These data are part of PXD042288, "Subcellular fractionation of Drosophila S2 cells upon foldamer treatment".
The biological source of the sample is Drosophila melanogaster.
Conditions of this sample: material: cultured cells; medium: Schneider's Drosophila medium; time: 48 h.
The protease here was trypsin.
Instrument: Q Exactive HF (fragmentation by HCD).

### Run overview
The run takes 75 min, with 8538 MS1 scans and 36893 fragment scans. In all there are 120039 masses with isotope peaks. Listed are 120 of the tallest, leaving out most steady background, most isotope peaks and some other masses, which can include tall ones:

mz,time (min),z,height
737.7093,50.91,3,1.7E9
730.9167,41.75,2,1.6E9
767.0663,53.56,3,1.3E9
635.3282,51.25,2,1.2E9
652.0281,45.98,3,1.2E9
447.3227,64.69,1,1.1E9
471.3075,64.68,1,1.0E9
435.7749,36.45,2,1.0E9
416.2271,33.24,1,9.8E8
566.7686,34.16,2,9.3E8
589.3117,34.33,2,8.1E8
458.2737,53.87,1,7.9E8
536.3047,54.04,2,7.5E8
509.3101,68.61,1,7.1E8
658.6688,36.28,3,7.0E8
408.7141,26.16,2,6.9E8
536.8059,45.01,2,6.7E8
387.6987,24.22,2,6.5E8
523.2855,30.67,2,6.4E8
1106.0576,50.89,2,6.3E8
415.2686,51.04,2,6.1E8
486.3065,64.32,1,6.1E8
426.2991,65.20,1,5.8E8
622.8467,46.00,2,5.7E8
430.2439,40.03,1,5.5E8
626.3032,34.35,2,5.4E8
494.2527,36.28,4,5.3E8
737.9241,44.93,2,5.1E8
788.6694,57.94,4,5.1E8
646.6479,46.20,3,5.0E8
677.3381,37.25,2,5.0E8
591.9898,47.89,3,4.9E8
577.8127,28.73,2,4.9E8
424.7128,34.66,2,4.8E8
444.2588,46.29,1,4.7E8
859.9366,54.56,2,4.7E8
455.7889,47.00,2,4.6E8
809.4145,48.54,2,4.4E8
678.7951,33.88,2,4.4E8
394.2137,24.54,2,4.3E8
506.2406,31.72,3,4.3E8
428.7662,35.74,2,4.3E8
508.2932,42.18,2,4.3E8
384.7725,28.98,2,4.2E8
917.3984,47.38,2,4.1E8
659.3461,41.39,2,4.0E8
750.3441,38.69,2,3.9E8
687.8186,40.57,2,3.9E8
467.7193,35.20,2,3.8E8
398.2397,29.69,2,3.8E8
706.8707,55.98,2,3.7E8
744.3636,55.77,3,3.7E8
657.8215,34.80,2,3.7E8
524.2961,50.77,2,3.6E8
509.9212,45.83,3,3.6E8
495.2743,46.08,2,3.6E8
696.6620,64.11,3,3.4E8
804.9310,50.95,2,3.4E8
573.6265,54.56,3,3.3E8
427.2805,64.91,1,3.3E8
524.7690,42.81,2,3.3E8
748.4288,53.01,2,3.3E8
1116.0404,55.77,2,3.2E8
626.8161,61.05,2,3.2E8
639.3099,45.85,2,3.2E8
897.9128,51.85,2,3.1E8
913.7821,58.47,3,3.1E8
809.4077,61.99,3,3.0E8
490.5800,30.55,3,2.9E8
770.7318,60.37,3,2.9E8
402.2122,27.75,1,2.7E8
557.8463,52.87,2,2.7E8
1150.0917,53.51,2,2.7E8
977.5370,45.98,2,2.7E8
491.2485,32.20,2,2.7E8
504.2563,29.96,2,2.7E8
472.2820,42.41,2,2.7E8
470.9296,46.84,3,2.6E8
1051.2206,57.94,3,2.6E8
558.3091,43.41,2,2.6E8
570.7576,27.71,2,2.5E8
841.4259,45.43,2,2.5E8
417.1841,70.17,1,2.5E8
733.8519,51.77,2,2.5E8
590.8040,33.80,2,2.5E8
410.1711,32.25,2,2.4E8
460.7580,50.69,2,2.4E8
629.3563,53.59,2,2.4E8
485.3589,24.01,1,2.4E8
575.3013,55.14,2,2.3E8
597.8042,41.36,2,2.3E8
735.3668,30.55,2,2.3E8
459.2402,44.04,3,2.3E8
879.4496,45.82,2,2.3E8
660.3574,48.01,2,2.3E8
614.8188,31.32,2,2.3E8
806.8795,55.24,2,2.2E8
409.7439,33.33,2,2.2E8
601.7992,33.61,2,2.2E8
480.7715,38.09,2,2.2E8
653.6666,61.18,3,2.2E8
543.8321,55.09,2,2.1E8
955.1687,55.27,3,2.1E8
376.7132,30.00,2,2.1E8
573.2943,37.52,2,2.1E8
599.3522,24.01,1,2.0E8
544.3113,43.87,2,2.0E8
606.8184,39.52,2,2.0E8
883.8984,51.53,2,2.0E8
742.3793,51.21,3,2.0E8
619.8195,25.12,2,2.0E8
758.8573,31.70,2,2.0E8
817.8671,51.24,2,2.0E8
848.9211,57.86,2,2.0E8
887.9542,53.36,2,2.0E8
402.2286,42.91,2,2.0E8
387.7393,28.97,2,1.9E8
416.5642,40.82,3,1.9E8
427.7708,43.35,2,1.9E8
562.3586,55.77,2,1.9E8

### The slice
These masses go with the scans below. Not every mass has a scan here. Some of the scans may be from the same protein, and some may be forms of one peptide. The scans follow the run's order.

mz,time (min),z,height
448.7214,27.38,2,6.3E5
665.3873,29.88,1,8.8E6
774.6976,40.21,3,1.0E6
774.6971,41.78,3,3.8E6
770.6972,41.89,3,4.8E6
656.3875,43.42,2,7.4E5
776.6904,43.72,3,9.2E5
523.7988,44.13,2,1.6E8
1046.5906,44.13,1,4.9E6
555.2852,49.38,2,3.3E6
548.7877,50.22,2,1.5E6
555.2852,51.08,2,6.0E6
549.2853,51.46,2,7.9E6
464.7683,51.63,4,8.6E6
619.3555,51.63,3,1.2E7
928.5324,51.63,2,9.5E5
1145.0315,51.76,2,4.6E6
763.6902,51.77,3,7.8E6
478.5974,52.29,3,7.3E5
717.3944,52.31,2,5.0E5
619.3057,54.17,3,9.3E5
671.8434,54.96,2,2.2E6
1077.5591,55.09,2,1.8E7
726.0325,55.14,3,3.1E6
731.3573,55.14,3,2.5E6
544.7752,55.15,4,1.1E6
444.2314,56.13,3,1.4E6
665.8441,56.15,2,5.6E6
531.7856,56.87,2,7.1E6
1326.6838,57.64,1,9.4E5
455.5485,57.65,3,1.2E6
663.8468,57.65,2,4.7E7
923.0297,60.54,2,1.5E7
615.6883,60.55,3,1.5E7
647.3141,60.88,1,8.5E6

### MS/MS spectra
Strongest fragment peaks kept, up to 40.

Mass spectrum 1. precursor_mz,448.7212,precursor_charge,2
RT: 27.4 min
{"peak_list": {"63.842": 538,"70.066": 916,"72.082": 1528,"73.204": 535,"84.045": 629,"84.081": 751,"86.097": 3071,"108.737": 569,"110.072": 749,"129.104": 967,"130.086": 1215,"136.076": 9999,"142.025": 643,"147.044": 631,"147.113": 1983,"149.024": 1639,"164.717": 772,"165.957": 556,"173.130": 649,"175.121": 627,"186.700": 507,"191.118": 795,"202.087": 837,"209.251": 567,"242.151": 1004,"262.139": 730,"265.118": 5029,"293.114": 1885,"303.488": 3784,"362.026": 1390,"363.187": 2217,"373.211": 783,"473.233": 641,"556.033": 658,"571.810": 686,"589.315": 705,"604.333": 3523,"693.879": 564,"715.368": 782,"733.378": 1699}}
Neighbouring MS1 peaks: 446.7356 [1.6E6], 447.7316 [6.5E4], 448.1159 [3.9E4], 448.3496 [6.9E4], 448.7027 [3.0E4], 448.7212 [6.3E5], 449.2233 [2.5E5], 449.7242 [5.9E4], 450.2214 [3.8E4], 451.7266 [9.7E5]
Putative peptide: YELQTDK
Est. probability: 0.99
Assigned peaks: Imm-Y 136.076; a2 265.118; y5 604.333; Imm-L/I 86.097; y3 363.187; y1 147.113; b2 293.114; y6 733.378; y1-NH3 130.086; int(LQ) 242.151; y1-H2O 129.104; y6-H2O 715.368; Imm-K-NH3 84.081; y2 262.139; y4-H2O 473.233; Imm-E-H2O 84.045

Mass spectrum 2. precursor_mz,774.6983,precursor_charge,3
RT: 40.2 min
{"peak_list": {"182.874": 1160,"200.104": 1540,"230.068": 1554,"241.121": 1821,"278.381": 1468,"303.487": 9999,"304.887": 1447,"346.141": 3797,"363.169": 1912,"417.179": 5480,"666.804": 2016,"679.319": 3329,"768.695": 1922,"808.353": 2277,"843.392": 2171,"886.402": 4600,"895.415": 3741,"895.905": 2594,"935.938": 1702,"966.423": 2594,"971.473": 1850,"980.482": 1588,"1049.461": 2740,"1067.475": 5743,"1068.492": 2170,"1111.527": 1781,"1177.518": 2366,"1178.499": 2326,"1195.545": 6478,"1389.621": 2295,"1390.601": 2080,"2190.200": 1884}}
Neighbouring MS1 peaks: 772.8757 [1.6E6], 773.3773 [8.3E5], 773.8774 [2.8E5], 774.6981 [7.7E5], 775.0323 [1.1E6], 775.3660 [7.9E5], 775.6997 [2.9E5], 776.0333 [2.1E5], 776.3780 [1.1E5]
Putative peptide: QAYAVSELAGHQTSAESW(+15.99)GTGR
Est. probability: 0.35
Assigned peaks: y11 1195.545; y10 1067.475; b4-NH3 417.179; y17-H2O++ 886.402; b3-NH3 346.141; y17++ 895.415; y6 679.319; y10-H2O 1049.461; y9 966.423; y11-H2O 1177.518; y11-NH3 1178.499; y13 1389.621; y7 808.353; y16-NH3++ 843.392; y12++ 666.804; precursor-H2O+++ 768.695; b3 363.169; y19-H2O++ 971.473; y18-H2O++ 935.938; b2 200.104

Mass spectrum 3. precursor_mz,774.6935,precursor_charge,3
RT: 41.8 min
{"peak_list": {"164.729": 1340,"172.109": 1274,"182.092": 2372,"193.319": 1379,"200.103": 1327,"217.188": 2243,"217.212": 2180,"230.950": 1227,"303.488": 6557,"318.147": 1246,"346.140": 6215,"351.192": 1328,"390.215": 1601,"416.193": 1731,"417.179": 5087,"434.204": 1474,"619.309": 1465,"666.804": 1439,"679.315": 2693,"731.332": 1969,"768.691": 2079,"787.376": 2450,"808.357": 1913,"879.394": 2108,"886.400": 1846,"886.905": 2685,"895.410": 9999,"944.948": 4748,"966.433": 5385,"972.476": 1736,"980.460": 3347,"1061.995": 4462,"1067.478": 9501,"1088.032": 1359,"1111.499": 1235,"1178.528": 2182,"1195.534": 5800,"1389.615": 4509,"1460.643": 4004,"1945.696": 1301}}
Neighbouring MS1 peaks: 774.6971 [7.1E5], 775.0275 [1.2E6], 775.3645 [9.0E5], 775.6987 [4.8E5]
Putative peptide: QAYAVSELAGHQTSAESW(+15.99)GTGR
Est. probability: 0.75
Assigned peaks: y17++ 895.410; y10 1067.478; b3-NH3 346.140; y11 1195.534; y9 966.433; b4-NH3 417.179; y18++ 944.948; y13 1389.615; y20++ 1061.995; y14 1460.643; y19++ 980.460; y6 679.315; y17-NH3++ 886.905; y15++ 787.376; b2-H2O 182.092; y11-NH3 1178.528; y8 879.394; precursor-H2O+++ 768.691; b7-H2O 731.332; y7 808.357; y17-H2O++ 886.400; b10-H2O 972.476; b4-H2O 416.193; y4 390.215; b4 434.204; b12-H2O++ 619.309; y12++ 666.804; b2 200.103; a2 172.109

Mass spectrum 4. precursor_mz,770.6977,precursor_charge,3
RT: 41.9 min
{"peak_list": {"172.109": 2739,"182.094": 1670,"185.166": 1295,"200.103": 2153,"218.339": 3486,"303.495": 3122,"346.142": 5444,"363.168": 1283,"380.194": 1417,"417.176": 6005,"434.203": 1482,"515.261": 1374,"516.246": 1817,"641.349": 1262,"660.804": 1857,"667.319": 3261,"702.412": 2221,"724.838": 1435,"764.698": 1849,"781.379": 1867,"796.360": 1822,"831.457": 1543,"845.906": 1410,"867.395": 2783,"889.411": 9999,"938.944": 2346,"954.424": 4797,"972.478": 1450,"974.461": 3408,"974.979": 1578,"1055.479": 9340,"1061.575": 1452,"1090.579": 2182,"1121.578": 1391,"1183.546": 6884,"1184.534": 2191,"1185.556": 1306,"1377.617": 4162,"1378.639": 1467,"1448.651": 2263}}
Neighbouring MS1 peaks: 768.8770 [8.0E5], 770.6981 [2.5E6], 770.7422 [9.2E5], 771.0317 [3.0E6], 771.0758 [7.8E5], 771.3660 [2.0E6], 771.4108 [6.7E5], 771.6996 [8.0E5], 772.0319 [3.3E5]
Putative peptide: QAYAVSELAGHQTSAESW(+3.99)GTGR
Est. probability: 0.80
Assigned peaks: y17++ 889.411; y10 1055.479; y11 1183.546; b4-NH3 417.176; b3-NH3 346.142; y9 954.424; y13 1377.617; y19++ 974.461; y6 667.319; y8 867.395; a2 172.109; y18++ 938.944; y14 1448.651; b2 200.103; y15++ 781.379; y12++ 660.804; precursor-H2O+++ 764.698; y7 796.360; b5-NH3 516.246; b2-H2O 182.094; b4 434.203; b10-H2O 972.478; y14++ 724.838; y16++ 845.906; b5-H2O 515.261; b3 363.168

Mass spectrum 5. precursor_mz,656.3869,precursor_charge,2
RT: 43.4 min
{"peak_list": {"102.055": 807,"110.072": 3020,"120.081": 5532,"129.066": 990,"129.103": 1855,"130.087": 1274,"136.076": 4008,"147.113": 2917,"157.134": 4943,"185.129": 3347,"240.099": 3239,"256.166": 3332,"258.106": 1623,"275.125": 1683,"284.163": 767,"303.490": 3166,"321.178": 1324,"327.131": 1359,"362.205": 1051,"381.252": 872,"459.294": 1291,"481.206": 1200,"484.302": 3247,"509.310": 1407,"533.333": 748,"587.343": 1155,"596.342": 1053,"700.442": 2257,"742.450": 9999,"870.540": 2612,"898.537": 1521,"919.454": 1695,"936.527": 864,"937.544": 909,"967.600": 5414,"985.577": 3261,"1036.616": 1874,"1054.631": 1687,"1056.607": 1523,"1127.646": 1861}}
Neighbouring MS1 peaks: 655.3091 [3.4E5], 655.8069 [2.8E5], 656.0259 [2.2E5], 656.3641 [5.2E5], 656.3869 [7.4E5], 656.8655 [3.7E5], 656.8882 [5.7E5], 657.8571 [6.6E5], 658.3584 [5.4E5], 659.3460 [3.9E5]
Putative peptide: AIAASGVPALVQSK
Est. probability: 0.99
Assigned peaks: y7 742.450; a2 157.134; b2 185.129; b3 256.166; y10 985.577; y1 147.113; y12 1127.646; y1-H2O 129.103; y11 1056.607; y9 898.537; int(PALVQ) 509.310; y1-NH3 130.087; int(PALVQS) 596.342; y3 362.205; int(VPAL) 381.252

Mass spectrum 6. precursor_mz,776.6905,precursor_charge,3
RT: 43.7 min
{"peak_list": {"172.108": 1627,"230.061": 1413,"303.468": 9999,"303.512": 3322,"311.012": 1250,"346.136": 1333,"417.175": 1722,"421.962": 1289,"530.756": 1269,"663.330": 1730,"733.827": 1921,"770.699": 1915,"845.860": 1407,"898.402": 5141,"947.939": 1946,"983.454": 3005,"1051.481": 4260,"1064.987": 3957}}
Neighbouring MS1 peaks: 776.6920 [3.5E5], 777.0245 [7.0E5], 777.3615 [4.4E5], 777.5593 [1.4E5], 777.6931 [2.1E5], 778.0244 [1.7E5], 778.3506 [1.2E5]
Putative peptide: QAYAVSELAGHQTSAESWGTGR plus a sodium ion in place of a proton (+21.982 Da), site not determined
Est. probability: 0.40
Assigned peaks: y17++ 898.402; y10 1051.481; y20++ 1064.987; y19++ 983.454; y18++ 947.939; b4-NH3 417.175; a2 172.108; b3-NH3 346.136

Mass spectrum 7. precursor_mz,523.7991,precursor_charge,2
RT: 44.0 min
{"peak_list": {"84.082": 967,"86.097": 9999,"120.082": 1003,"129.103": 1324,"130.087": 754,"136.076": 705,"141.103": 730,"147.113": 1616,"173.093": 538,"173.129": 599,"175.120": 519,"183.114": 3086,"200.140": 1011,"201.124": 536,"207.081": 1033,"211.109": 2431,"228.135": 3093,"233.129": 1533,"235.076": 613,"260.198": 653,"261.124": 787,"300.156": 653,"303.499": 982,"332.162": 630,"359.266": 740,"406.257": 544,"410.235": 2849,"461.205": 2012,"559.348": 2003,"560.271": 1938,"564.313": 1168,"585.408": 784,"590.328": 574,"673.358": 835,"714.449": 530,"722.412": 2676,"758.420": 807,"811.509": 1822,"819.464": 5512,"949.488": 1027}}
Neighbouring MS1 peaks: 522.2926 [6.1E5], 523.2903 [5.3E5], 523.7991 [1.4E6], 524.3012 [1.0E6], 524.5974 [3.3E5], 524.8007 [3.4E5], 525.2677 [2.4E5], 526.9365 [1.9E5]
Putative peptide: LNPYAEVLK
Est. probability: 0.99
Assigned peaks: Imm-L/I 86.097; y7 819.464; b2 228.135; y7++ 410.235; y6 722.412; b2-NH3 211.109; int(PYAE) 461.205; y5 559.348; int(PYAEV) 560.271; y1 147.113; int(PY-CO) 233.129; y1-H2O 129.103; a2 200.140; Imm-K-NH3 84.082; int(PYAEVL) 673.358; int(PY) 261.124; y1-NH3 130.087; y3 359.266; Imm-Y 136.076; y2 260.198; int(AEV) 300.156; int(PYA) 332.162

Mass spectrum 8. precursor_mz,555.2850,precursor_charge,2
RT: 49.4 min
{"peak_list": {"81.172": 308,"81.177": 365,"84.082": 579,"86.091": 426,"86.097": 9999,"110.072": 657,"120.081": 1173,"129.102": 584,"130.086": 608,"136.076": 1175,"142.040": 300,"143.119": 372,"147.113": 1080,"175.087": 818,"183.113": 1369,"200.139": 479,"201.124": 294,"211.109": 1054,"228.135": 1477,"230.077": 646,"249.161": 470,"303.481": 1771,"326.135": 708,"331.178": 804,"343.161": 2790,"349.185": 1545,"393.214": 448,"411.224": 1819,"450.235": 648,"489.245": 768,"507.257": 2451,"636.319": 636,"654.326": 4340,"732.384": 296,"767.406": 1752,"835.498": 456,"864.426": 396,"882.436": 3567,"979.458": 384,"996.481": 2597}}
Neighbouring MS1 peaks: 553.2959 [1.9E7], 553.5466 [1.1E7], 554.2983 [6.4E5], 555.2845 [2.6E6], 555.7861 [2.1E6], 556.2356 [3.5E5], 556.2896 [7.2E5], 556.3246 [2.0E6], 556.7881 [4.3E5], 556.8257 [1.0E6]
Putative peptide: LNDLFGTW(+15.99)K
Est. probability: 0.90
Assigned peaks: Imm-L/I 86.097; y5 654.326; y7 882.436; b3 343.161; y8 996.481; y4 507.257; y6 767.406; y2 349.185; b2 228.135; Imm-F 120.081; y1 147.113; b2-NH3 211.109; y2-H2O 331.178; y4-H2O 489.245; b3-NH3 326.135; y3 450.235; int(ND) 230.077; y5-H2O 636.319; y1-NH3 130.086; y1-H2O 129.102; Imm-K-NH3 84.082; a2 200.139; y7-H2O 864.426; y8-NH3 979.458

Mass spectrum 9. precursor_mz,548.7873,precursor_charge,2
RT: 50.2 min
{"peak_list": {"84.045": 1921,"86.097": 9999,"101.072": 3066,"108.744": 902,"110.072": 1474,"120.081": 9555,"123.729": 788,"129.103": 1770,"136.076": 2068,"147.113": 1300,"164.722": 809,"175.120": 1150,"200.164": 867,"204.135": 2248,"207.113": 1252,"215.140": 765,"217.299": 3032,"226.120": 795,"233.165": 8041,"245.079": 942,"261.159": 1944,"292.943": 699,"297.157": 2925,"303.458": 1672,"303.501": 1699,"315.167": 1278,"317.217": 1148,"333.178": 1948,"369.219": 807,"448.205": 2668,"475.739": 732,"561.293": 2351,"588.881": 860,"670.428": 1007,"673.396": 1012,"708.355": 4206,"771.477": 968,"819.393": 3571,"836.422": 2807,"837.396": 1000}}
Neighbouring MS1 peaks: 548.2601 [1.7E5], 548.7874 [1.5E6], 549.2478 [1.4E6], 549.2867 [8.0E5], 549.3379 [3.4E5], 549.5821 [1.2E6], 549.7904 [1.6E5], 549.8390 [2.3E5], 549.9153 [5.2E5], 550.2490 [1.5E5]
Putative peptide: FLQFIDEGK
Est. probability: 0.99
Assigned peaks: Imm-L/I 86.097; Imm-F 120.081; a2 233.165; y6 708.355; y7-NH3 819.393; Imm-Q 101.072; y7 836.422; y4 448.205; y5 561.293; y2 204.135; y3 333.178; b2 261.159; Imm-E-H2O 84.045; y1-H2O 129.103; y1 147.113; y3-H2O 315.167; int(DE) 245.079

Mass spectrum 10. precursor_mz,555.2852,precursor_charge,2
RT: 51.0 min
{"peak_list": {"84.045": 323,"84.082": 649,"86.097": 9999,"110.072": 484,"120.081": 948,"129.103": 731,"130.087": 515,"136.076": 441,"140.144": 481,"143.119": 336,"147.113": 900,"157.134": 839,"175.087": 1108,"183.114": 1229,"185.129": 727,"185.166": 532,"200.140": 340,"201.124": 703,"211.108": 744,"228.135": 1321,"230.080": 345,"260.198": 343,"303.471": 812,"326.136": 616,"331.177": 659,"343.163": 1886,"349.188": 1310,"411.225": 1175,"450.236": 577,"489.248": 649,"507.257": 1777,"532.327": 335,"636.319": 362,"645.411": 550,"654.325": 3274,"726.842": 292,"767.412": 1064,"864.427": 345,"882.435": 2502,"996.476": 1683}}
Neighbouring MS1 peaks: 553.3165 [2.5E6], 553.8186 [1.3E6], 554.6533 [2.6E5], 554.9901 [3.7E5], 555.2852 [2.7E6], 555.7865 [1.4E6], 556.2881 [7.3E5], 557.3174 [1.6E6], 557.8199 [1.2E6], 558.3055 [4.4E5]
Same precursor as scan 8, but 2 min later. Shared peaks include that scan's y1, y2, y3, y4, y5, y6, y7 and y8.
Putative peptide: LNDLFGTW(+15.99)K
Est. probability: 0.90
Assigned peaks: Imm-L/I 86.097; y5 654.325; y7 882.435; b3 343.163; y4 507.257; y8 996.476; b2 228.135; y2 349.188; y6 767.412; Imm-F 120.081; y1 147.113; b2-NH3 211.108; y1-H2O 129.103; y2-H2O 331.177; y4-H2O 489.248; Imm-K-NH3 84.082; b3-NH3 326.136; y3 450.236; y1-NH3 130.087; y5-H2O 636.319; int(ND) 230.080; y7-H2O 864.427; a2 200.140

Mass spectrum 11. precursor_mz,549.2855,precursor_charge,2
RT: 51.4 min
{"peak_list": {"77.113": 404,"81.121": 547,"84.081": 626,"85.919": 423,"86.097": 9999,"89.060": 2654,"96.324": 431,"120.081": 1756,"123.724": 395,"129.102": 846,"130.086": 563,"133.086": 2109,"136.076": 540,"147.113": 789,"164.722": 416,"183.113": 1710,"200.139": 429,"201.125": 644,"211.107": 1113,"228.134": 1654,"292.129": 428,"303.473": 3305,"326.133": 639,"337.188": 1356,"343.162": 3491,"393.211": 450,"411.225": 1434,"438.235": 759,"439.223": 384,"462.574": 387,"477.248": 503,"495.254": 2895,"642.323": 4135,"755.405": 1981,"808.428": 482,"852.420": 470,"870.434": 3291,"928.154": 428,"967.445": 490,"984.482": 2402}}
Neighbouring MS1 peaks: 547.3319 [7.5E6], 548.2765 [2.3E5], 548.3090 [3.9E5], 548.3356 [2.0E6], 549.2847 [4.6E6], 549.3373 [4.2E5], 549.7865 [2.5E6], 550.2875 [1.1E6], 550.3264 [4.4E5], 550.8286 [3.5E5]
Compared with scan 8, this peptide measures about 12.00 Da lighter. The peaks in common include scan 8's b2, b3 and y1. Moved by the same mass: that scan's y2 to 337.188, y3 to 438.235, y4 to 495.254, y5 to 642.323, y6 to 755.405.
Putative peptide: LNDLFGTW(+3.99)K
Est. probability: 0.90
Assigned peaks: Imm-L/I 86.097; y5 642.323; b3 343.162; y7 870.434; y4 495.254; y8 984.482; y6 755.405; Imm-F 120.081; b2 228.134; y2 337.188; b2-NH3 211.107; y1-H2O 129.102; y1 147.113; y3 438.235; b3-NH3 326.133; Imm-K-NH3 84.081; y1-NH3 130.086; y4-H2O 477.248; y8-NH3 967.445; y7-H2O 852.420; a2 200.139; int(TW(+3.99)) 292.129; b4-NH3 439.223

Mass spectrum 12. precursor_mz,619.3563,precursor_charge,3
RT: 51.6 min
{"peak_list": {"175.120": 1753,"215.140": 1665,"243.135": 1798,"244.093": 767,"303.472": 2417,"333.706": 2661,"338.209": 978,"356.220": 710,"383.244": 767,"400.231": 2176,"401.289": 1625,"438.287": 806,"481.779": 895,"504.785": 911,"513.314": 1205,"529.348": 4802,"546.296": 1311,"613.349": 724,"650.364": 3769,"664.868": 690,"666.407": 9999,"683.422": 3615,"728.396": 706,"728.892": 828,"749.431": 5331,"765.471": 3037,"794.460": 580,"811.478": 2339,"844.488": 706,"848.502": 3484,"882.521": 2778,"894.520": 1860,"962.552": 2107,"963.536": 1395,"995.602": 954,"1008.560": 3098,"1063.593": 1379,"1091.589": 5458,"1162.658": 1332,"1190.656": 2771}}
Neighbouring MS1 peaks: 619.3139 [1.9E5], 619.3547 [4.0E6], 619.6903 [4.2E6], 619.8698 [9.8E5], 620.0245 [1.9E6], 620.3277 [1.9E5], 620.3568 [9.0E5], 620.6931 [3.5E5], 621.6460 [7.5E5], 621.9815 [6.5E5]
Putative peptide: APIRPDVVNEVHQLLR
Est. probability: 0.99
Assigned peaks: y5 666.407; b10 1091.589; b7 749.431; y4 529.348; b6 650.364; b8 848.502; y8 1008.560; y6 765.471; b11 1190.656; y5++ 333.706; b9 962.552; y7 894.520; y1 175.120; y3 401.289; a10 1063.593; a11 1162.658; b10++ 546.296; y8++ 504.785; b9++ 481.779; b13++ iso1 728.892; b4 438.287; int(NE) 244.093; y6++ 383.244; precursor-H2O+++ 613.349; b13++ 728.396; y14++ 844.488
Apparently also in the isolation window: ELLAQGLLPQR [z=2] - b2 243.135; b3 356.220; y3 400.231; y4 513.314; y6 683.422; y7 811.478; y8 882.521; y9 995.602

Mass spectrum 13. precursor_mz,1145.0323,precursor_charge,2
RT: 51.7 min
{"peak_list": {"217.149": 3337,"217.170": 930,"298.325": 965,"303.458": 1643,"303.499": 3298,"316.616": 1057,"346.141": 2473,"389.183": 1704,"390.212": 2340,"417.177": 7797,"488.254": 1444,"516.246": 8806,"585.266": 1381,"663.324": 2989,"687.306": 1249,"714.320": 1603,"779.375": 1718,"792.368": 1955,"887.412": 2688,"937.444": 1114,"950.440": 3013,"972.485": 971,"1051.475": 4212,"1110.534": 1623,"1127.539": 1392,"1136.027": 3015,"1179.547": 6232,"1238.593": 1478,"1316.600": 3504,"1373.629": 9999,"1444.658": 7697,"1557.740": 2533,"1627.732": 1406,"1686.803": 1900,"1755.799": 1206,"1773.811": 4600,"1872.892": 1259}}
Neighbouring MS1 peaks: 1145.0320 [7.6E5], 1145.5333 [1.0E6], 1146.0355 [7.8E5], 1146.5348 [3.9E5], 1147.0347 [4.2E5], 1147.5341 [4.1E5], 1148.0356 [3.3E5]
Putative peptide: (-17.03)-QAYAVSELAGHQTSAESWGTGR
Est. probability: 0.99
Assigned peaks: y13 1373.629; b5 516.246; b4 417.177; y14 1444.658; y11 1179.547; y17 1773.811; y10 1051.475; y12 1316.600; precursor-H2O++ 1136.027; y9 950.440; y6 663.324; y17++ 887.412; y15 1557.740; b3 346.141; y4 390.212; y7 792.368; y16 1686.803; y15++ 779.375; a4 389.183; b11 1110.534; b7-H2O 714.320; b12 1238.593; a5 488.254; b6-H2O 585.266; y18 1872.892; y13++ 687.306; y17-H2O 1755.799

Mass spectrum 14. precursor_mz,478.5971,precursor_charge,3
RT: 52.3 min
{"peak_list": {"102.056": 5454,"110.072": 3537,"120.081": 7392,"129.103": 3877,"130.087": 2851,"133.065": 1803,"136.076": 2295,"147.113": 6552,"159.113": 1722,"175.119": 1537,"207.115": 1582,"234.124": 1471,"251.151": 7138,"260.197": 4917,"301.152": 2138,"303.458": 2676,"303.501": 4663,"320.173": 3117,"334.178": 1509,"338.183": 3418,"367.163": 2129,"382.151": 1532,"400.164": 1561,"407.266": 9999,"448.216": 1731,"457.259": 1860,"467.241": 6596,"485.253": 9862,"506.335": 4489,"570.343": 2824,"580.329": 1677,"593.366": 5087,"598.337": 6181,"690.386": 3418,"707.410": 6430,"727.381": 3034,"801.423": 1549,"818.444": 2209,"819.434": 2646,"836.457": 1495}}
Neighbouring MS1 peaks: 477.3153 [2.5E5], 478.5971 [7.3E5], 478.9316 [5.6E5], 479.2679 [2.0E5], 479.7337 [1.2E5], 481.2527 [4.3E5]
Putative peptide: LHSFLENSVFLK
Est. probability: 0.99
Assigned peaks: y3 407.266; b4 485.253; Imm-F 120.081; b2 251.151; b4-H2O 467.241; y1 147.113; y6 707.410; b5 598.337; Imm-E 102.056; y5 593.366; y2 260.197; y4 506.335; y1-H2O 129.103; Imm-H 110.072; b3 338.183; y6-NH3 690.386; b3-H2O 320.173; b6 727.381; y1-NH3 130.087; a5 570.343; y7-NH3 819.434; y7-H2O 818.444; int(NSV) 301.152; a4 457.259; b5-H2O 580.329; int(SVF) 334.178; y7 836.457; b4-H2O++ 234.124

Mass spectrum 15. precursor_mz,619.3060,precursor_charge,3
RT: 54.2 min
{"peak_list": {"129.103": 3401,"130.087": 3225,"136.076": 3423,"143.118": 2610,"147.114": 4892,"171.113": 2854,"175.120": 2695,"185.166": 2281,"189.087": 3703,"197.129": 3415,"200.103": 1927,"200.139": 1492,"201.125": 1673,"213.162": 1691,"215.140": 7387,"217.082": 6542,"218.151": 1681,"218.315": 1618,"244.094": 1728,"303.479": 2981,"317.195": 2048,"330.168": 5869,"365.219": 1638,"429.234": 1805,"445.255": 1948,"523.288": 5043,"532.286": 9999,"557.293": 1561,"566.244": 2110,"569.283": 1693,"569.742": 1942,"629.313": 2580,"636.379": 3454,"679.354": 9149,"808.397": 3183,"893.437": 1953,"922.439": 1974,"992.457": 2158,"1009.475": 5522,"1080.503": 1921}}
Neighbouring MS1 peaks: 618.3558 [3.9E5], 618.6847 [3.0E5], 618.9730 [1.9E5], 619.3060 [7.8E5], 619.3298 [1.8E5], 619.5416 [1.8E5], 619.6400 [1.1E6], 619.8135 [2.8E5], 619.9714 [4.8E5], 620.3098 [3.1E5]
Putative peptide: SELVAQFASNEFSQAAR as its M+1 isotope
Est. probability: 0.98
Assigned peaks: y5 532.286; y6 679.354; b2 217.082; b3 330.168; y9 1009.475; a2 189.087; y7 808.397; int(VA) 171.113; y1 175.120; int(VA-CO) 143.118; int(LV-CO) 185.166; y9-NH3 992.457; y3 317.195; y8 922.439; y4 445.255; int(AQ) 200.103; y10 1080.503; b4 429.234; int(NE) 244.094; int(LV) 213.162

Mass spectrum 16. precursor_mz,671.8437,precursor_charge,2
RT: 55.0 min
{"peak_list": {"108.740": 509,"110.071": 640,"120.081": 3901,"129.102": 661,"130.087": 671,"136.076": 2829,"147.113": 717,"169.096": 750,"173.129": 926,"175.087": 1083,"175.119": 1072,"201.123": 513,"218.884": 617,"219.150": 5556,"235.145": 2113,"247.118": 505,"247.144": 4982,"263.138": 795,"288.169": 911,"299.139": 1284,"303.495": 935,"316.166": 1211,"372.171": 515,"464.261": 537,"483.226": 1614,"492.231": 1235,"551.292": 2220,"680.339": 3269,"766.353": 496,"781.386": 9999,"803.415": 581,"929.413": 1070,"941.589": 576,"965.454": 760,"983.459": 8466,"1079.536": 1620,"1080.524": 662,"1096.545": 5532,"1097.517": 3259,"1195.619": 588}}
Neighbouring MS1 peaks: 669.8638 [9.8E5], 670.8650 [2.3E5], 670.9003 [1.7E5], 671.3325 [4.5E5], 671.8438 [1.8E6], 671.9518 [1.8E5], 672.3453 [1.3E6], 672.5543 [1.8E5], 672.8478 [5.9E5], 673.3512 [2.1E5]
Putative peptide: FVIW(+15.99)TESAFAR
Est. probability: 0.90
Assigned peaks: y7 781.386; y8 983.459; a2 219.150; y9 1096.545; b2 247.144; Imm-F 120.081; y6 680.339; b9 1097.517; y5 551.292; b9-H2O 1079.536; y8-H2O++ 483.226; y8++ 492.231; int(IW(+15.99)) 316.166; y1 175.119; int(IW(+15.99)-CO) 288.169; y8-H2O 965.454; y10 1195.619; y4 464.261

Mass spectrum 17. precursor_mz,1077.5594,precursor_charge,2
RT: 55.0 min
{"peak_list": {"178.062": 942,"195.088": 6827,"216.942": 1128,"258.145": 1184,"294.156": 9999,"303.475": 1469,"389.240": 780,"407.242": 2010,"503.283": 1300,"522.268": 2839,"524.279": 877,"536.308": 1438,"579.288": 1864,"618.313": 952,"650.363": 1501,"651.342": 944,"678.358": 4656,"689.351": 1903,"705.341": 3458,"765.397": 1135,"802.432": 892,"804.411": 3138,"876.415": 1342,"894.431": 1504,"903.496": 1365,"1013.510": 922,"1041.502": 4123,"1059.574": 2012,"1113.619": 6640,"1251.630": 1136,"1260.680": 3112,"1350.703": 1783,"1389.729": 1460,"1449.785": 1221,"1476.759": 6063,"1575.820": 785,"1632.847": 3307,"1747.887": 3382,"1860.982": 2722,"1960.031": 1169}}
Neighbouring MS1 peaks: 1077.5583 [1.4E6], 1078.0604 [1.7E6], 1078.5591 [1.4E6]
Putative peptide: GHVIDGVSEFPLVVSDEVQK
Est. probability: 0.99
Assigned peaks: b3 294.156; b2 195.088; y10 1113.619; y13 1476.759; b7 678.358; b10 1041.502; y6 705.341; y16 1747.887; y15 1632.847; y7 804.411; y11 1260.680; b5 522.268; y17 1860.982; b4 407.242; b6 579.288; b13 1350.703; b9 894.431; a7 650.363; y12 1389.729; b9-H2O 876.415; y4 503.283; b14 1449.785; y2-NH3 258.145; y18 1960.031; b12 1251.630; b8 765.397; y5 618.313; a10 1013.510; y14 1575.820

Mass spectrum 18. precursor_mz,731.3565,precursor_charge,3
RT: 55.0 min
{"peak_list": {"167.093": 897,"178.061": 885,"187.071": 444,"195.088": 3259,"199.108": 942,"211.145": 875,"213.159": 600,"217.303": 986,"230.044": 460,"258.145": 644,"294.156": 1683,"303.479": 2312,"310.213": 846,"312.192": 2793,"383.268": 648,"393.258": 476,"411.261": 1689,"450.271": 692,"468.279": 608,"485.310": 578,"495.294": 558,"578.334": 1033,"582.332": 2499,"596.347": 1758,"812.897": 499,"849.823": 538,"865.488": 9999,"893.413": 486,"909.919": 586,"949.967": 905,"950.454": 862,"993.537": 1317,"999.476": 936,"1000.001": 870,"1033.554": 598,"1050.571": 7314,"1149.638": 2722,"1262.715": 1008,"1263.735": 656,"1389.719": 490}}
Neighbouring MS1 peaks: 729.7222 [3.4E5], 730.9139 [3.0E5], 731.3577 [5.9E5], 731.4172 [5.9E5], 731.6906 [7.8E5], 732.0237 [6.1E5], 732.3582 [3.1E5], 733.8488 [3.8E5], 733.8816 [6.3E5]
Putative peptide: GHVIDGVSEFPLVVSDEVQK + a calcium ion in place of two protons (+37.947 Da) (site open)
Est. probability: 0.40
Assigned peaks: b2 195.088; b3 294.156; y18++ 999.476; y17++ 949.967; a2 167.093; b18-H2O++ 950.454; y2-NH3 258.145; b17++ 909.919; y12 1389.719; y16++ 893.413

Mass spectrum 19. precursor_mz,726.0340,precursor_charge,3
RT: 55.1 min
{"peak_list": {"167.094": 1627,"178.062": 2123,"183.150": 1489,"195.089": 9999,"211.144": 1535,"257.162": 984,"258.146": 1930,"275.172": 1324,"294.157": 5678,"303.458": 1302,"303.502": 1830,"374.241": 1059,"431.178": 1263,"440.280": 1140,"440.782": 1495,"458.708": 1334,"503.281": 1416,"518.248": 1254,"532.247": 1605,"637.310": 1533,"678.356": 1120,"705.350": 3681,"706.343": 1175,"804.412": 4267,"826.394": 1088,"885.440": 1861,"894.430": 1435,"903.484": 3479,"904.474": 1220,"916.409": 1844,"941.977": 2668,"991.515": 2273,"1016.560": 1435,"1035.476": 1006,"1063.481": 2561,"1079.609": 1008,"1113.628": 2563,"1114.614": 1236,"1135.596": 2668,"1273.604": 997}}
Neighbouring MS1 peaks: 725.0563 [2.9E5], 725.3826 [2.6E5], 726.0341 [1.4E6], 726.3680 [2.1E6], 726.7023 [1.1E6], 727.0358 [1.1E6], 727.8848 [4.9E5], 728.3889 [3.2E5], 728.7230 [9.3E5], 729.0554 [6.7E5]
Relative to scan 17, the neutral mass is about 21.98 Da heavier. The peaks in common include that scan's b2, b3, b7, y4, y6, y7 and y10. Shifted by that mass: that scan's b9 to 916.409, b10 to 1063.481, b12 to 1273.604.
Putative peptide: GHVIDGVSEFPLVVSDEVQK plus a sodium ion in place of a proton (+21.982 Da), site not determined
Est. probability: 0.90
Assigned peaks: b2 195.089; b3 294.157; y7 804.412; y6 705.350; y8 903.484; y17++ 941.977; y10 1113.628; b10 1063.481; y18++ 991.515; y2-NH3 258.146; y16++ 885.440; b9 916.409; a2 167.094; b10++ 532.247; int(PL) 211.144; b12++ 637.310; int(PL-CO) 183.150; y9 1016.560; y4 503.281; b9++ 458.708; y2 275.172; int(VSDE) 431.178; b7 678.356; y3 374.241; b12 1273.604; y2-H2O 257.162

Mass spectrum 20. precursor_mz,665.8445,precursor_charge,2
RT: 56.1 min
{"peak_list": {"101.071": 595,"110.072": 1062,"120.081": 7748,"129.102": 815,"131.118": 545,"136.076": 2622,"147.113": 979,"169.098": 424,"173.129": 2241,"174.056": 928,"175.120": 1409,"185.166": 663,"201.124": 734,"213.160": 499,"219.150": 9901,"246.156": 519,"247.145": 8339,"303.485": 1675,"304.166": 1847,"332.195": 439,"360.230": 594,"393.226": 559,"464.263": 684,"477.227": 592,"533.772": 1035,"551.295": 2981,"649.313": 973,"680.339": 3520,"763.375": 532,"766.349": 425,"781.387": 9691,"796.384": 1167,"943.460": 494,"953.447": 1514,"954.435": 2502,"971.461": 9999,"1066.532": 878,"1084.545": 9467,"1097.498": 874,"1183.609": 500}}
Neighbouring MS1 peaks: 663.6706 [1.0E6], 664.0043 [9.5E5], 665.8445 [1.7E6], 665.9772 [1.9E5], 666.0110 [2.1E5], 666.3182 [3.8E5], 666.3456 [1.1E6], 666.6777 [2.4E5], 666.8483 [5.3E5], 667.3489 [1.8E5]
Relative to scan 16, the neutral mass is about 12.00 Da lighter. The peaks in common include that scan's b2, y1, y4, y5, y6 and y7. Shifted by that mass: scan 16's y8 to 971.461, y9 to 1084.545, y10 to 1183.609.
Putative peptide: FVIW(+3.99)TESAFAR
Est. probability: 0.90
Assigned peaks: y8 971.461; a2 219.150; y7 781.387; y9 1084.545; b2 247.145; Imm-F 120.081; y6 680.339; y5 551.295; y8-NH3 954.435; int(IW(+3.99)) 304.166; y8-H2O 953.447; y1 175.120; y9-H2O++ 533.772; y9-H2O 1066.532; y4 464.263; int(VI-CO) 185.166; b3 360.230; y8-H2O++ 477.227; y3 393.226; y7-H2O 763.375; y2 246.156; y10 1183.609; int(VI) 213.160

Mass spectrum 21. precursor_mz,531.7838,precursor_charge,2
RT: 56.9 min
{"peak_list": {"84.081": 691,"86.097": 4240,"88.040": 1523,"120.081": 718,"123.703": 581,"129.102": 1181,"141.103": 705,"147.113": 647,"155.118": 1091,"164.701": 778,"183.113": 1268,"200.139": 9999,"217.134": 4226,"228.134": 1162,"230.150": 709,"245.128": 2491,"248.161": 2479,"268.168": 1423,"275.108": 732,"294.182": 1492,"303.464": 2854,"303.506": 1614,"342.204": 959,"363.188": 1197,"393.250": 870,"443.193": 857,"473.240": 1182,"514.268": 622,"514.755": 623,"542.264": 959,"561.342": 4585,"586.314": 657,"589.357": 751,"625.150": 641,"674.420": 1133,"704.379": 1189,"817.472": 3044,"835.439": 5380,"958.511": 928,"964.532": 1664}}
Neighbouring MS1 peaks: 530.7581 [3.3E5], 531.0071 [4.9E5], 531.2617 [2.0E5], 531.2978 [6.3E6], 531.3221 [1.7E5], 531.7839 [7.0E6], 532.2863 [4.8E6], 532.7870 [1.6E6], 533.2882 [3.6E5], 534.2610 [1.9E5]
Putative peptide: NIC[+58.0055]LPAVFK
Est. probability: 0.90
Assigned peaks: a2 200.139; y7 835.439; y5 561.342; Imm-L/I 86.097; y2 294.182; int(PAV) 268.168; y1-H2O 129.102; b2 228.134; y6 674.420; y3 393.250; int(C[+58.0055]LPA) 443.193; int(IC[+58.0055]) 275.108; Imm-F 120.081; Imm-K-NH3 84.081; y1 147.113

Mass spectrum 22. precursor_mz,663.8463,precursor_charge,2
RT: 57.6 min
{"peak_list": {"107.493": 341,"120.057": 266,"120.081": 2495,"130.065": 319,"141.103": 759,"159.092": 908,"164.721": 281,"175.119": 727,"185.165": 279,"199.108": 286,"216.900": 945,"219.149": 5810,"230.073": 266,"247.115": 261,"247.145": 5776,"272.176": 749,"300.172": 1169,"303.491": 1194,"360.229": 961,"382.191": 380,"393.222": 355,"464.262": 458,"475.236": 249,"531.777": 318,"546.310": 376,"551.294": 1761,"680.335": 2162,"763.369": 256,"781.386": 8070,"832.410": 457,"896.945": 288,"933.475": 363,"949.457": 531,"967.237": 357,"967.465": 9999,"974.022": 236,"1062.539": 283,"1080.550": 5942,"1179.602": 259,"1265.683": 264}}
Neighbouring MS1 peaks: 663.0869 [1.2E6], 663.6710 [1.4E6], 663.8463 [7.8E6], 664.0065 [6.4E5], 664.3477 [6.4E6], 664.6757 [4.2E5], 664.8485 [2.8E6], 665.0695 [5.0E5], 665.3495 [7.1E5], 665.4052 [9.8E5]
Compared with scan 20, the neutral mass is about 4.00 Da lighter. The peaks in common include scan 20's b2, b3, y1, y3, y4, y5, y6 and y7. Shifted by that mass: that scan's y8 to 967.465, y9 to 1080.550.
Putative peptide: FVIWTESAFAR
Est. probability: 0.99
Assigned peaks: y8 967.465; y7 781.386; y9 1080.550; a2 219.149; b2 247.145; Imm-F 120.081; y6 680.335; y5 551.294; int(IW) 300.172; b3 360.229; Imm-W 159.092; int(IW-CO) 272.176; y1 175.119; y8-H2O 949.457; y4 464.262; y7-H2O++ 382.191; b4 546.310; y3 393.222; y9-H2O++ 531.777; y9-H2O 1062.539; y7-H2O 763.369; y8-H2O++ 475.236

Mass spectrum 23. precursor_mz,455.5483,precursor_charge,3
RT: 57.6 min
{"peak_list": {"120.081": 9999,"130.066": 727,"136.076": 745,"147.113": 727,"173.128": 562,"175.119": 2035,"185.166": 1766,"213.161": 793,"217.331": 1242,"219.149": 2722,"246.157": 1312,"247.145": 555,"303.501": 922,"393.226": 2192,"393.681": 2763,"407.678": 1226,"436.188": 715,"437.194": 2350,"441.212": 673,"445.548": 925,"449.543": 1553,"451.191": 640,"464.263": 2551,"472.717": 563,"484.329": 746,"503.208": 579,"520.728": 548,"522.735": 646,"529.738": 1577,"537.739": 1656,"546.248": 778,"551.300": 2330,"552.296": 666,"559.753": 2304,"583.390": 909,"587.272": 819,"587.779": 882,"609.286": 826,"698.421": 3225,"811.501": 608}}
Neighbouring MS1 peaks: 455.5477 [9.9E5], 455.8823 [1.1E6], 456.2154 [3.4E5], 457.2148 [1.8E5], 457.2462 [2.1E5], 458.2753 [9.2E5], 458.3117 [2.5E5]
Compared with scan 22, the neutral mass is about 37.95 Da heavier. The peaks in common include that scan's b2, y1, y3, y4 and y5.
Putative peptide: FVIWTESAFAR + a calcium ion in place of two protons (+37.947 Da) (site open)
Est. probability: 0.90
Assigned peaks: Imm-F 120.081; a2 219.149; y4 464.263; y5 551.300; y9++ 559.753; y3 393.226; y1 175.119; int(VI-CO) 185.166; precursor-H2O+++ 449.543; y2 246.157; y10++ 609.286; int(VI) 213.161; y8++ 503.208; b2 247.145

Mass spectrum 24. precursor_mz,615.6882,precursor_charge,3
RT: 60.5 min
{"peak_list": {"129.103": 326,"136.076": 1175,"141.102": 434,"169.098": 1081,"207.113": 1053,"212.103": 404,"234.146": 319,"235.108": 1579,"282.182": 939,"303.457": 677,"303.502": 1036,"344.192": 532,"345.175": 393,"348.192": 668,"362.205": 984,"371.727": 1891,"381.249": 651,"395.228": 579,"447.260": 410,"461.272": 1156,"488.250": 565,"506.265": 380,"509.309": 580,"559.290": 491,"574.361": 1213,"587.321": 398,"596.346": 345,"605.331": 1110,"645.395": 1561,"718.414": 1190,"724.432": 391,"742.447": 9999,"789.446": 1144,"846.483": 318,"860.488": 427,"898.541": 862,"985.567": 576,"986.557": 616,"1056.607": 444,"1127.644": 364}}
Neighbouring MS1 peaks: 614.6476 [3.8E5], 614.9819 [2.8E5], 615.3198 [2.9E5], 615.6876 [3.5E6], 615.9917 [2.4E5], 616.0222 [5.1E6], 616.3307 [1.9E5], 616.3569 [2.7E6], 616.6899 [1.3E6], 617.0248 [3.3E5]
Compared with scan 5, this peptide measures about 533.28 Da heavier. Shared peaks include that scan's y3, y7, y9, y10, y11 and y12. Shifted by that mass: scan 5's b2 to 718.414 (b7 here), b3 to 789.446 (b8 here).
Putative peptide: YALVSAIAASGVPALVQSK
Est. probability: 0.99
Assigned peaks: y7 742.447; y7++ 371.727; b2 235.108; y6 645.395; y5 574.361; b7 718.414; Imm-Y 136.076; y4 461.272; b8 789.446; b6 605.331; int(PA) 169.098; a2 207.113; y3 362.205; int(PAL) 282.182; y9 898.541; b3 348.192; int(VPAL) 381.249; int(PALVQ) 509.309; y10 985.567; y3-H2O 344.192; y11 1056.607; int(PA-CO) 141.102; b9 860.488; b4 447.260; b6-H2O 587.321; y3-NH3 345.175; y7-H2O 724.432; y12 1127.644; int(PALVQS) 596.346; y1-H2O 129.103; y2 234.146

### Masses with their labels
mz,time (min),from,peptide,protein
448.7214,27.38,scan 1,YELQTDK,Sugar phosphate phosphatase (Q9W298)
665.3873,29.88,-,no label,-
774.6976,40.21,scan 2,QAYAVSELAGHQTSAESW(+15.99)GTGR (only a guess),"RpL4, if the peptide is right"
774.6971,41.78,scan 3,QAYAVSELAGHQTSAESW(+15.99)GTGR (uncertain),"RpL4, if the peptide is right"
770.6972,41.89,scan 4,QAYAVSELAGHQTSAESW(+3.99)GTGR (uncertain),"RpL4, if the peptide is right"
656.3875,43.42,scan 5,AIAASGVPALVQSK,RpL4
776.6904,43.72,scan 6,QAYAVSELAGHQTSAESWGTGR + a sodium ion in place of a proton (+21.982 Da) (site open) (only a guess),"RpL4, if the peptide is right"
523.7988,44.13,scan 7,LNPYAEVLK,RpL4
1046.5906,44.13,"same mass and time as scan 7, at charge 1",LNPYAEVLK,RpL4
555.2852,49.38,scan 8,LNDLFGTW(+15.99)K,RpL4
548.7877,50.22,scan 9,FLQFIDEGK,Sugar phosphate phosphatase (Q9W298)
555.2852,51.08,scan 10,LNDLFGTW(+15.99)K,RpL4
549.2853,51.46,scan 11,LNDLFGTW(+3.99)K,RpL4
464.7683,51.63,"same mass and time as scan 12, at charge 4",APIRPDVVNEVHQLLR,RpL4
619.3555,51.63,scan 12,APIRPDVVNEVHQLLR,RpL4
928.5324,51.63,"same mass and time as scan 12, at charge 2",APIRPDVVNEVHQLLR,RpL4
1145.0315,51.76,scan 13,(-17.03)-QAYAVSELAGHQTSAESWGTGR,RpL4
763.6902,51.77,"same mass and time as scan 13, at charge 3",(-17.03)-QAYAVSELAGHQTSAESWGTGR,RpL4
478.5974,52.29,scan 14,LHSFLENSVFLK,Sugar phosphate phosphatase (Q9W298)
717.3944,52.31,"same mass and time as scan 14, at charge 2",LHSFLENSVFLK,Sugar phosphate phosphatase (Q9W298)
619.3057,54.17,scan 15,SELVAQFASNEFSQAAR as its M+1 isotope,Sugar phosphate phosphatase (Q9W298)
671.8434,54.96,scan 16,FVIW(+15.99)TESAFAR,RpL4
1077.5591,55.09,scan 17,GHVIDGVSEFPLVVSDEVQK,RpL4
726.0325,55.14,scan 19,"GHVIDGVSEFPLVVSDEVQK, carrying a sodium ion in place of a proton (+21.982 Da) at an undetermined site",RpL4
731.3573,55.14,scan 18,"GHVIDGVSEFPLVVSDEVQK, carrying a calcium ion in place of two protons (+37.947 Da) at an undetermined site (only a guess)","RpL4, if the peptide is right"
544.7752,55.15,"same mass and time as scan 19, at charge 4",GHVIDGVSEFPLVVSDEVQK with a sodium ion in place of a proton (+21.982 Da); the site is not settled,RpL4
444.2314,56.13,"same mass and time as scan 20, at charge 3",FVIW(+3.99)TESAFAR,RpL4
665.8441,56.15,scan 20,FVIW(+3.99)TESAFAR,RpL4
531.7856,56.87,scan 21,NIC[+58.0055]LPAVFK,RpL4
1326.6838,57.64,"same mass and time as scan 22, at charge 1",FVIWTESAFAR,RpL4
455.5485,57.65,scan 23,"FVIWTESAFAR and a calcium ion in place of two protons (+37.947 Da), position not fixed by the fragments",RpL4
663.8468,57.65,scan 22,FVIWTESAFAR,RpL4
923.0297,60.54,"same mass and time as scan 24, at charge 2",YALVSAIAASGVPALVQSK,RpL4
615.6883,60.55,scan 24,YALVSAIAASGVPALVQSK,RpL4
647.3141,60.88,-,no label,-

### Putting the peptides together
- Scans 1, 9, 14 and 15: 4 peptides of Sugar phosphate phosphatase (Dmel\CG2921, Q9W298). These scans cover residues 86-102, 117-123, 168-179 and 350-358 of its 478 residues.
- Scans 5, 7, 8, 10, 11, 12, 13, 16, 17, 19, 20, 21, 22, 23 and 24: 9 peptides of Large ribosomal subunit protein uL4 (RpL4, P09180). These scans cover residues 24-48, 53-74, 125-163, 252-271 and 331-339 of its 401 residues. Scans 2, 3, 4, 6 and 18 may belong here too.